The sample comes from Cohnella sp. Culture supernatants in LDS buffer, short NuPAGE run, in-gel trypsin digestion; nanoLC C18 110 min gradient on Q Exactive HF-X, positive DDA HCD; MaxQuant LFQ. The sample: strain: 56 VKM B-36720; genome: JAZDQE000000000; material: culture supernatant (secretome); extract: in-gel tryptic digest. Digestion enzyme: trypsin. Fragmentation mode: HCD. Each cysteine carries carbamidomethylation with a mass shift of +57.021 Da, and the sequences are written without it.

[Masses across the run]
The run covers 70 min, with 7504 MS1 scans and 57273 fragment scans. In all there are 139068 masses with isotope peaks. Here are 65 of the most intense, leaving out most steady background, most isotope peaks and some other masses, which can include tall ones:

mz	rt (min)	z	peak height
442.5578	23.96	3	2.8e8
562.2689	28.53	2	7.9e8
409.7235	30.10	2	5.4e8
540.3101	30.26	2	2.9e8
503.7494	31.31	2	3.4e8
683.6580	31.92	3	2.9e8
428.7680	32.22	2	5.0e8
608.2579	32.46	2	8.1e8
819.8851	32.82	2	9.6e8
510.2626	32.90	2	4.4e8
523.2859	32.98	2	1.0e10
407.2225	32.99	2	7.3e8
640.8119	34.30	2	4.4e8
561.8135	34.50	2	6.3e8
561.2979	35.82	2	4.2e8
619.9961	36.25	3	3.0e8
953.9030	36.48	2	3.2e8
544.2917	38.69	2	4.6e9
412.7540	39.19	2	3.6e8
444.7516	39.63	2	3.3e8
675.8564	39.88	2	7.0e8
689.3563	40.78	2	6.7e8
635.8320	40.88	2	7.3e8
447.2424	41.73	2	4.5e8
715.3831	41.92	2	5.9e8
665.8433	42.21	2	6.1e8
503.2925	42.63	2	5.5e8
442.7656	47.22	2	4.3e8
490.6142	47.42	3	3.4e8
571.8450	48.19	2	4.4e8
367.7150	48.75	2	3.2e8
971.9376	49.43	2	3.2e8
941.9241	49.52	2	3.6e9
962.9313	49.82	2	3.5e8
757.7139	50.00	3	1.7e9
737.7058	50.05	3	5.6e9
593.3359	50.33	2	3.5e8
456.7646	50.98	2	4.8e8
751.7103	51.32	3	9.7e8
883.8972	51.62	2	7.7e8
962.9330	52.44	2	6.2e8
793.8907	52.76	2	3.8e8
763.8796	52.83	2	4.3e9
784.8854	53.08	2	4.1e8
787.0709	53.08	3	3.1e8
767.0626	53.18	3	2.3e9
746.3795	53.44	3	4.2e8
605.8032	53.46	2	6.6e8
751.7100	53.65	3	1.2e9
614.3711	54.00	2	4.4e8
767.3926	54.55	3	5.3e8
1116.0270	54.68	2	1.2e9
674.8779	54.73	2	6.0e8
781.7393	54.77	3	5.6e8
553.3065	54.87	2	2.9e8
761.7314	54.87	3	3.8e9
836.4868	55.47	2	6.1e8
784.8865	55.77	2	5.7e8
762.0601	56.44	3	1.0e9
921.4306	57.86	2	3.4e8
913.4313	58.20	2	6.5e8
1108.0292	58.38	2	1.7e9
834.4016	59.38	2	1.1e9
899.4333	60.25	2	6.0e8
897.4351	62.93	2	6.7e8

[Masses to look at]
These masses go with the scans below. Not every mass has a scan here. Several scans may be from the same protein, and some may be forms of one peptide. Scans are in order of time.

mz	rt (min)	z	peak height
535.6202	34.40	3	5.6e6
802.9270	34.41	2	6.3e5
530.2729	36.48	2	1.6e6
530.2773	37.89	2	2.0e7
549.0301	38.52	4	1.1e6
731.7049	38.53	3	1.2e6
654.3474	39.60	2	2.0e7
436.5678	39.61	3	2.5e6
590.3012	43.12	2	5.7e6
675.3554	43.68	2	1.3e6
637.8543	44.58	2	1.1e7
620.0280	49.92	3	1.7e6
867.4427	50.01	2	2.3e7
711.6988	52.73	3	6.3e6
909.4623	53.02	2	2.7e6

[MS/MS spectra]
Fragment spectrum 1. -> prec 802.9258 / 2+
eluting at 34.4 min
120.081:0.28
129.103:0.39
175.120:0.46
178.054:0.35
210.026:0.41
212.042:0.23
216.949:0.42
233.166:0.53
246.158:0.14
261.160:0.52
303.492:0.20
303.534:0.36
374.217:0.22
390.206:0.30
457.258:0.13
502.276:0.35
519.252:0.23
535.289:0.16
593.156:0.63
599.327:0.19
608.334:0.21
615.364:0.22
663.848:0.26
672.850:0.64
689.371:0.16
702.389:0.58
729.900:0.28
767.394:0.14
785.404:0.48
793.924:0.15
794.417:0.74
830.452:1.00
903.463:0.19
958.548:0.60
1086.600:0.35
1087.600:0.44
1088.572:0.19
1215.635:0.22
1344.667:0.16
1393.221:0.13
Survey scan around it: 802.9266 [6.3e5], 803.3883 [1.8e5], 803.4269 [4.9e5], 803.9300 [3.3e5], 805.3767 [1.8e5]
Assigned peaks: 175.12: y1 +R, 246.16: y2 +A, 374.22: y3 +Q, 502.28: y4 +Q, 615.36: y5 +L, 702.39: y6 +S, 830.45: y7 +Q, 958.55: y8 +K, 1086.60: y9 +Q, 1215.64: y10 +E, 608.33: y10++, 672.85: y11++ +E, 261.16: b2 +FL, 390.21: b3 +E, 519.25: b4 +E, 903.46: b7 +QKQ, 535.29: y9-NH3++, 599.33: y10-H2O++, 663.85: y11-H2O++, 233.17: a2, 793.92: p-H2O++, 794.42: p-NH3++, 120.08: immonium F, 1087.60: y9 iso1
Peptide matches:
1. FLEEQKQSLQQAR, almost certain, 99%

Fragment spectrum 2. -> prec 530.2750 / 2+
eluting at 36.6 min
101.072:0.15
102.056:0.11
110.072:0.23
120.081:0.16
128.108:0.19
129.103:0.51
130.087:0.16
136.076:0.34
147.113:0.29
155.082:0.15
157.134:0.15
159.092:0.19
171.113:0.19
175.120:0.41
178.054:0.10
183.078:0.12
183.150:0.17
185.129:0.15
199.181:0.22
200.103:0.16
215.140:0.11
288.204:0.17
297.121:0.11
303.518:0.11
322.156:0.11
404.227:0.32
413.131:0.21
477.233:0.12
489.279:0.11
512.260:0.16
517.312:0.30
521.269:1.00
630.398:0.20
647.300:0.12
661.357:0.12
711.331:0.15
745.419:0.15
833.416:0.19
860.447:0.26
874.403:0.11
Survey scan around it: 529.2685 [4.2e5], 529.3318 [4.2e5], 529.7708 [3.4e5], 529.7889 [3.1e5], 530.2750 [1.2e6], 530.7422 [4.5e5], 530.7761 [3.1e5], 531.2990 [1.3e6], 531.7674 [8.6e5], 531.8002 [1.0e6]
Assigned peaks: 175.12: y1 +R, 404.23: y4 +SAA, 517.31: y5 +I, 630.40: y6 +I, 745.42: y7 +D, 860.45: y8 +D, 200.10: b2 +QA, 183.08: b2-NH3, 297.12: b3-H2O, 413.13: b4-NH3, 101.07: a1, 521.27: p-H2O++
Peptide matches:
1. QADDIISAAR, almost certain, 99%

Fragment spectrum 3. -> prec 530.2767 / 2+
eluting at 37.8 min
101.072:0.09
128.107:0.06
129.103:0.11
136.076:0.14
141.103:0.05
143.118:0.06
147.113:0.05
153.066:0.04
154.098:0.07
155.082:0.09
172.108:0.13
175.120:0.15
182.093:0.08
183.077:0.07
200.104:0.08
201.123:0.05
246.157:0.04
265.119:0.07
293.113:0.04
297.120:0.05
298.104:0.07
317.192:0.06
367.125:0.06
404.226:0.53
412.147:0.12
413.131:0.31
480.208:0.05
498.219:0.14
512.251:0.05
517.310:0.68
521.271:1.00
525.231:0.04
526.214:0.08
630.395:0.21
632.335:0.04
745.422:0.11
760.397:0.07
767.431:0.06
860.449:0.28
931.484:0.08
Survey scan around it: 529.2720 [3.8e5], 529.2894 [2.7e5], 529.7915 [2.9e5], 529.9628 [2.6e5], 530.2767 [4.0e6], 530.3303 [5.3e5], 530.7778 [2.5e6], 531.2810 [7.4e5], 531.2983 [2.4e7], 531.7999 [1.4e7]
Same precursor as scan 2. The peaks in common include that scan's b2, y1, y4, y5, y6, y7 and y8.
Assigned peaks: 175.12: y1 +R, 246.16: y2 +A, 317.19: y3 +A, 404.23: y4 +S, 517.31: y5 +I, 630.40: y6 +I, 745.42: y7 +D, 860.45: y8 +D, 931.48: y9 +A, 200.10: b2 +QA, 182.09: b2-H2O, 183.08: b2-NH3, 297.12: b3-H2O, 298.10: b3-NH3, 412.15: b4-H2O, 413.13: b4-NH3, 525.23: b5-H2O, 526.21: b5-NH3, 101.07: a1, 172.11: a2, 521.27: p-H2O++, 201.12: int IS
Peptide matches:
1. QADDIISAAR, almost certain, 99%

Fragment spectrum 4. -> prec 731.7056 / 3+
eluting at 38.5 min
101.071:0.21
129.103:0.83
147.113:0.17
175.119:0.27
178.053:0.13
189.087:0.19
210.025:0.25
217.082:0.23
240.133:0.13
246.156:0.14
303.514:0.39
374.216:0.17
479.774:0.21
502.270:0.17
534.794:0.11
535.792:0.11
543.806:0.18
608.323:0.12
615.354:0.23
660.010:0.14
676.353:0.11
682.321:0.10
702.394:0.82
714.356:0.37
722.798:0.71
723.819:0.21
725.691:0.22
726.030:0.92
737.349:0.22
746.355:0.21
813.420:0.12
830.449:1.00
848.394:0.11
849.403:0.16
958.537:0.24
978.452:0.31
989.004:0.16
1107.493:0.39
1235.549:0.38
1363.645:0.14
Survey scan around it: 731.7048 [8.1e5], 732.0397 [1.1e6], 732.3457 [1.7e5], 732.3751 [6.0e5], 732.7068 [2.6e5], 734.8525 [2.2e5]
Against scan 1, the neutral mass is about 588.26 Da heavier. The peaks in common include that scan's y2, y3, y4, y5, y6, y7, y8 and y10++. Moved by the same mass: that scan's b2 to 849.40 (b7 here), b3 to 978.45 (b8 here), b4 to 1107.49 (b9 here).
Assigned peaks: 175.12: y1 +R, 246.16: y2 +A, 374.22: y3 +Q, 502.27: y4 +Q, 615.35: y5 +L, 702.39: y6 +S, 830.45: y7 +Q, 958.54: y8 +K, 479.77: y8++, 543.81: y9++ +Q, 608.32: y10++ +E, 989.00: y16++, 217.08: b2 +SE, 849.40: b7, 978.45: b8 +E, 1107.49: b9 +E, 1235.55: b10 +Q, 1363.65: b11 +K, 682.32: b11++, 746.36: b12++ +Q, 813.42: y7-NH3, 534.79: y9-H2O++, 737.35: b12-H2O++, 189.09: a2, 725.69: p-H2O+++, 726.03: p-NH3+++, 101.07: immonium Q
Peptide matches:
1. SESERFLEEQKQSLQQAR, almost certain, 99%

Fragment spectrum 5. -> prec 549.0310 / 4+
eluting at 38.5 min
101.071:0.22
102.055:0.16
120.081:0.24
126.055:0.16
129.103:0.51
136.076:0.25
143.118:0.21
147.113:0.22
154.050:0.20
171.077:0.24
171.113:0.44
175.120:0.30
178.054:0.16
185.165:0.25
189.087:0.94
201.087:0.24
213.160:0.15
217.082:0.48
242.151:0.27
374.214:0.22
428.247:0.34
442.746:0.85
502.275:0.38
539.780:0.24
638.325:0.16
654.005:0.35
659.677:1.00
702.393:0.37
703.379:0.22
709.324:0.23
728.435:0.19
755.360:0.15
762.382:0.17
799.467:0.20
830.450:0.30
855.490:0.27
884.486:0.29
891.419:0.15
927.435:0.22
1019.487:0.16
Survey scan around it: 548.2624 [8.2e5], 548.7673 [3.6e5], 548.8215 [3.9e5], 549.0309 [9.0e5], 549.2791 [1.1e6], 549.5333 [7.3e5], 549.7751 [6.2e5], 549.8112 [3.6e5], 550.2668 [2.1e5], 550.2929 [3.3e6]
Same neutral mass as scan 4, at another charge and at about the same time. Recurring here: scan 4's b2, y1, y3, y4, y6 and y7.
Assigned peaks: 175.12: y1 +R, 374.21: y3 +QA, 502.28: y4 +Q, 702.39: y6 +SL, 830.45: y7 +Q, 659.68: y16+++, 217.08: b2 +SE, 189.09: a2, 101.07: immonium Q, 102.06: immonium E, 120.08: immonium F
Peptide matches:
1. SESERFLEEQKQSLQQAR, highly likely, 90%

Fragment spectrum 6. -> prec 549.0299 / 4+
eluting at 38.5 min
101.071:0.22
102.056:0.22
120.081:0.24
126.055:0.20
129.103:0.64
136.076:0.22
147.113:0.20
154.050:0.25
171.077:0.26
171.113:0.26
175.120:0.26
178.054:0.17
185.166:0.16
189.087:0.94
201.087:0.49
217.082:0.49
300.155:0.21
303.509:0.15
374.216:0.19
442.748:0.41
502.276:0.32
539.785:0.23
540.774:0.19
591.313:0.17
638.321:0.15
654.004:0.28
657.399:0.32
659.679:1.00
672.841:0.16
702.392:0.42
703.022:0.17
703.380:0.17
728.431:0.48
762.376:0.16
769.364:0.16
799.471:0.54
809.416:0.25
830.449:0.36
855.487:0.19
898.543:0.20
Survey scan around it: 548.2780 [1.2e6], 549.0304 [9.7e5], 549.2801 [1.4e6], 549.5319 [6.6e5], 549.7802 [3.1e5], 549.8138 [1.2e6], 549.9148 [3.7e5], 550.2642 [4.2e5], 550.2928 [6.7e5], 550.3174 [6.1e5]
Same precursor as scan 5 and at about the same time. Shared peaks include scan 5's b2, y1, y3, y4, y6, y7 and y16+++.
Assigned peaks: 175.12: y1 +R, 374.22: y3 +QA, 502.28: y4 +Q, 702.39: y6 +SL, 830.45: y7 +Q, 659.68: y16+++, 217.08: b2 +SE, 189.09: a2, 101.07: immonium Q, 102.06: immonium E, 120.08: immonium F
Peptide matches:
1. SESERFLEEQKQSLQQAR, highly likely, 90%

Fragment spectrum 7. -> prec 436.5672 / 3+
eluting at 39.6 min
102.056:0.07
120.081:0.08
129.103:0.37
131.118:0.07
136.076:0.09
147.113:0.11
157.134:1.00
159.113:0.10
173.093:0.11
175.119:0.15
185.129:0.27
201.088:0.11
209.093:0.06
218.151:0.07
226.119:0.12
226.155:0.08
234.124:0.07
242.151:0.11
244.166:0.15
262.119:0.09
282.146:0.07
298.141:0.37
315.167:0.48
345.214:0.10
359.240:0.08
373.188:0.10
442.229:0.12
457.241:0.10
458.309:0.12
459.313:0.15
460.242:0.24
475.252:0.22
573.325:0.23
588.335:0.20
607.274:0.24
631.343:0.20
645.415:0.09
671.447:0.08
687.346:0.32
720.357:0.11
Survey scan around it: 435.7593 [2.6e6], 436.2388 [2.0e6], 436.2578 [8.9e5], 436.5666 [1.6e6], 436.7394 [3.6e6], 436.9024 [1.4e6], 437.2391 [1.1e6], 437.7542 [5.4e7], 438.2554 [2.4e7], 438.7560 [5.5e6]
Assigned peaks: 147.11: y1 +K, 218.15: y2 +A, 475.25: y4 +EQ, 588.34: y5 +I, 607.27: b5, 720.36: b6 +I, 129.10: y1-H2O, 457.24: y4-H2O, 102.06: immonium E, 136.08: immonium Y
Peptide matches:
1. KEAYDIIEQAK, almost certain, 99%

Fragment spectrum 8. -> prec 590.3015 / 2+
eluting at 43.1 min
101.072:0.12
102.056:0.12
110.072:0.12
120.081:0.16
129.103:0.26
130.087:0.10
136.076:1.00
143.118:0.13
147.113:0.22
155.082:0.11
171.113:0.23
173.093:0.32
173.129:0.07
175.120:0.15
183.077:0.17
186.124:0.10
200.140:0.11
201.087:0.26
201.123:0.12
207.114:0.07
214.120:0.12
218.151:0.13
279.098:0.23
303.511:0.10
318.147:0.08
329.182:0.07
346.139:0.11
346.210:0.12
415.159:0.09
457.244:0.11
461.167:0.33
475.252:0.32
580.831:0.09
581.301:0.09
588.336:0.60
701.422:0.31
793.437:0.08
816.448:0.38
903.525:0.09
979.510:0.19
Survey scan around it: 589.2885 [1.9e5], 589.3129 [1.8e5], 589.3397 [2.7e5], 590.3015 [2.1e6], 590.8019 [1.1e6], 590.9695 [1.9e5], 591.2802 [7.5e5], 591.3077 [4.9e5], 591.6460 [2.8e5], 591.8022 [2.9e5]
Compared with scan 7, this peptide measures about 128.09 Da lighter. The peaks in common include scan 7's y1, y2, y4 and y5.
Assigned peaks: 147.11: y1 +K, 218.15: y2 +A, 346.21: y3 +Q, 475.25: y4 +E, 588.34: y5 +I, 701.42: y6 +I, 816.45: y7 +D, 979.51: y8 +Y, 201.09: b2 +EA, 129.10: y1-H2O, 130.09: y1-NH3, 200.14: y2-H2O, 201.12: y2-NH3, 329.18: y3-NH3, 457.24: y4-H2O, 183.08: b2-H2O, 346.14: b3-H2O, 461.17: b4-H2O, 102.06: a1, 173.09: a2, 279.10: int YD, 101.07: immonium Q, 136.08: immonium Y
Peptide matches:
1. EAYDIIEQAK, almost certain, 99%

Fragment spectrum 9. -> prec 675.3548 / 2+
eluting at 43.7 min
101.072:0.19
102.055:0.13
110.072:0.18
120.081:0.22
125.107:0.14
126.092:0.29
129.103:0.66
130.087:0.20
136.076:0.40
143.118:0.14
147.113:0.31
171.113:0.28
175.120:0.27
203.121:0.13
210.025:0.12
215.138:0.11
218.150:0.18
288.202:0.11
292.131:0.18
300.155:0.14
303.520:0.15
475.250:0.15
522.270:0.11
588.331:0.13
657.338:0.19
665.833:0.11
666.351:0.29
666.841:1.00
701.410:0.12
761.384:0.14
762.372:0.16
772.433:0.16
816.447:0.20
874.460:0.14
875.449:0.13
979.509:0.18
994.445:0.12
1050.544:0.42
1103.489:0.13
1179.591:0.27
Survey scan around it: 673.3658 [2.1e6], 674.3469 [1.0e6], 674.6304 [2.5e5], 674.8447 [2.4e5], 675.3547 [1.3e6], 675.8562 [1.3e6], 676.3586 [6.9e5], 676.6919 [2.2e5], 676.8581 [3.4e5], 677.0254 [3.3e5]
Against scan 7, the neutral mass is about 42.02 Da heavier. Recurring here: scan 7's y1, y2, y4 and y5. Shifted by that mass: that scan's b6 to 762.37.
Assigned peaks: 147.11: y1 +K, 218.15: y2 +A, 475.25: y4 +EQ, 588.33: y5 +I, 701.41: y6 +I, 816.45: y7 +D, 979.51: y8 +Y, 1050.54: y9 +A, 1179.59: y10 +E, 171.11: b1 +(+42.01)-K, 300.16: b2 +E, 762.37: b6, 875.45: b7 +I, 129.10: y1-H2O, 130.09: y1-NH3, 143.12: a1, 666.35: p-H2O++, 666.84: p-NH3++, 101.07: immonium Q, 102.06: immonium E, 136.08: immonium Y
Peptide matches:
1. (+42.01)-KEAYDIIEQAK, highly likely, 90%

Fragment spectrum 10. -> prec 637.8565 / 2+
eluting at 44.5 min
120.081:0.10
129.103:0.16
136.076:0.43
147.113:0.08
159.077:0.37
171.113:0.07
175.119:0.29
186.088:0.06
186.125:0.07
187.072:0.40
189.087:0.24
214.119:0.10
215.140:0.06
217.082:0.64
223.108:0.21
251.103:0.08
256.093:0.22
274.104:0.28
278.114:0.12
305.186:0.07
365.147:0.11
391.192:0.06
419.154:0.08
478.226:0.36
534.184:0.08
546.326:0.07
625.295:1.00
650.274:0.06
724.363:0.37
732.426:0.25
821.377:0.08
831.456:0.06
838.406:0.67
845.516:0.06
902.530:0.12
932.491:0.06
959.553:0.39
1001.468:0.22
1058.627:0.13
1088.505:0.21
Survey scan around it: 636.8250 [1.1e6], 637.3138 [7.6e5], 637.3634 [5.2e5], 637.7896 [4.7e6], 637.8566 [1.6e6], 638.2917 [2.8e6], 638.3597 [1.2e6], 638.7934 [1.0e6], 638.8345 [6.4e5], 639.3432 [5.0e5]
Assigned peaks: 147.11: y1 +K, 305.19: y3 +AS, 546.33: y5 +QI, 732.43: y7 +SV, 845.52: y8 +L, 902.53: y9 +G, 959.55: y10 +G, 1058.63: y11 +V, 217.08: b2 +SE, 129.10: y1-H2O, 189.09: a2, 214.12: int VGG
Peptide matches:
1. SEVGGLSVQIASK, almost certain, 99%

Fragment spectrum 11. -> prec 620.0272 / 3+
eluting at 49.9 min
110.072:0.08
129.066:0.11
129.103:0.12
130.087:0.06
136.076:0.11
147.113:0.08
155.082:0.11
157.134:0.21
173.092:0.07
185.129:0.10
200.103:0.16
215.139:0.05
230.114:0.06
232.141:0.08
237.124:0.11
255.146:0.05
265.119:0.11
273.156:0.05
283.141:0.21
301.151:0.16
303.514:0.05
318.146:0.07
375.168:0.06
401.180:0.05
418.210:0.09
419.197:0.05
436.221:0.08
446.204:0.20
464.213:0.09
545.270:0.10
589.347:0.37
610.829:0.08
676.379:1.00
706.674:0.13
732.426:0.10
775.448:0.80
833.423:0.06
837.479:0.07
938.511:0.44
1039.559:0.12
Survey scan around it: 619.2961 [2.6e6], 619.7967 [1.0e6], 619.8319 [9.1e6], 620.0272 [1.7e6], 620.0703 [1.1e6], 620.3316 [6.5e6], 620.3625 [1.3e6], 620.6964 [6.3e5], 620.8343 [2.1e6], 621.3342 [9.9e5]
Assigned peaks: 147.11: y1 +K, 732.43: y7, 837.48: y17++, 185.13: b2 +AI, 129.10: y1-H2O, 130.09: y1-NH3, 157.13: a2
Peptide matches:
1. AIASLKSEVGGLSVQIASK, about even, 60%

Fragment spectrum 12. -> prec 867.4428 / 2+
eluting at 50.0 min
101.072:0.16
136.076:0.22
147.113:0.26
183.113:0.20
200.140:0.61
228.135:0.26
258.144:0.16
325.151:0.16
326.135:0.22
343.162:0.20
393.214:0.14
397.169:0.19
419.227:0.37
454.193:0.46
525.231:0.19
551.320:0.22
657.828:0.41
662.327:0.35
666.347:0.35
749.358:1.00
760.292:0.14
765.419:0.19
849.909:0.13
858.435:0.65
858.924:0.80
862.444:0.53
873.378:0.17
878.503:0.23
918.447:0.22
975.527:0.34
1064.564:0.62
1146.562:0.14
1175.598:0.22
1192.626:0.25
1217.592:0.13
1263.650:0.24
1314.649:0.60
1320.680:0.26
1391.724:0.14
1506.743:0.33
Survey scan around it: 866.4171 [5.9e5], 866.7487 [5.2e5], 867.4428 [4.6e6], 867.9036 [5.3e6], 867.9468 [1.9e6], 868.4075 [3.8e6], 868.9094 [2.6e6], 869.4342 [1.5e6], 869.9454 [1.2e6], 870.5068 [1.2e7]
Assigned peaks: 147.11: y1 +K, 551.32: y4 +QYL, 666.35: y5 +D, 765.42: y6 +V, 878.50: y7 +L, 1064.56: y9 +GE, 1192.63: y10 +Q, 1263.65: y11 +A, 1320.68: y12 +G, 1391.72: y13 +A, 1506.74: y14 +D, 228.14: b2 +QV, 343.16: b3 +D, 1175.60: y10-NH3, 325.15: b3-H2O, 326.14: b3-NH3, 397.17: b4-NH3, 454.19: b5-NH3, 525.23: b6-NH3, 101.07: a1, 200.14: a2, 858.44: p-H2O++, 858.92: p-NH3++, 136.08: immonium Y
Peptide matches:
1. QVDAGAQGELVDQYLK, almost certain, 99%

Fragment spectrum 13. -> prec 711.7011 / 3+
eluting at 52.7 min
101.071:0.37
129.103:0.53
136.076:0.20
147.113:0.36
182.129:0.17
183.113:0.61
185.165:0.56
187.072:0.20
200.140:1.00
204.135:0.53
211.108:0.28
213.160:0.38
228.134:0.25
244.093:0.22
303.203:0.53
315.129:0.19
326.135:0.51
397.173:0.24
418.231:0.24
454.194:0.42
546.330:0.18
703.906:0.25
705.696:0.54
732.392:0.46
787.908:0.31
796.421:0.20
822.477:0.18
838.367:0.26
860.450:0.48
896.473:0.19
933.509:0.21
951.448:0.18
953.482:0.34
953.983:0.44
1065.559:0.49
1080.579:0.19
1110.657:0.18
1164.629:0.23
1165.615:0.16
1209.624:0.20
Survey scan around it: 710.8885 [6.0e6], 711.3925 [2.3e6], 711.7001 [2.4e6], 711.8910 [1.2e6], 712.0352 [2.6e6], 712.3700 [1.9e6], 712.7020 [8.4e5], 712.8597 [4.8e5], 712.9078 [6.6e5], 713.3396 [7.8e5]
Against scan 12, this peptide measures about 399.21 Da heavier. Shared peaks include scan 12's b2 and y1. Shifted by that mass: that scan's y5 to 1065.56 (y9 here), y6 to 1164.63 (y10 here).
Assigned peaks: 147.11: y1 +K, 204.14: y2 +G, 303.20: y3 +V, 418.23: y4 +D, 546.33: y5 +K, 822.48: y7 +YL, 1065.56: y9 +DQ, 1164.63: y10 +V, 732.39: y13++ +GEL, 796.42: y14++ +Q, 860.45: y16++ +GA, 953.48: y18++ +DA, 228.13: b2 +QV, 129.10: y1-H2O, 933.51: y8-NH3, 787.91: y14-NH3++, 211.11: b2-NH3, 326.14: b3-NH3, 397.17: b4-NH3, 454.19: b5-NH3, 838.37: b9-H2O, 951.45: b10-H2O, 101.07: a1, 200.14: a2, 705.70: p-H2O+++, 185.17: int LV-CO, 187.07: int DA, 213.16: int LV, 244.09: int DQ, 315.13: int QGE, 136.08: immonium Y, 953.98: y18++ iso1
Peptide matches:
1. QVDAGAQGELVDQYLKDVGK, almost certain, 99%

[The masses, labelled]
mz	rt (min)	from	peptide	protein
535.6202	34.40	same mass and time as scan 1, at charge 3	FLEEQKQSLQQAR	atpF
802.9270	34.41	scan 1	FLEEQKQSLQQAR	atpF
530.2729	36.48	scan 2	QADDIISAAR	atpF
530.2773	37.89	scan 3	QADDIISAAR	atpF
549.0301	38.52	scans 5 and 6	SESERFLEEQKQSLQQAR	atpF
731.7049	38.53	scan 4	SESERFLEEQKQSLQQAR	atpF
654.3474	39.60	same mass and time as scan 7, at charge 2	KEAYDIIEQAK	atpF
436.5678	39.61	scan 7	KEAYDIIEQAK	atpF
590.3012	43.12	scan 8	EAYDIIEQAK	atpF
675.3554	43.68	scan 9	(+42.01)-KEAYDIIEQAK	atpF
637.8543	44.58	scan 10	SEVGGLSVQIASK	atpF
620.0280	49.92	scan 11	AIASLKSEVGGLSVQIASK (uncertain)	atpF, if the peptide is right
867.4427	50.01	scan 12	QVDAGAQGELVDQYLK	atpF
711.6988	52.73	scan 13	QVDAGAQGELVDQYLKDVGK	atpF
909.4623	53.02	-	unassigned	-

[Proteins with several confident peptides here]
- Scans 1, 2, 3, 4, 5, 6, 7, 8, 9, 10, 12 and 13: 8 peptides of ATP synthase subunit b (atpF, A0ABT6TVM2, Cohnella hashimotonis). These scans cover residues 53-81, 87-96, 123-135 and 140-159 of its 161 residues. Scan 11 may belong here too.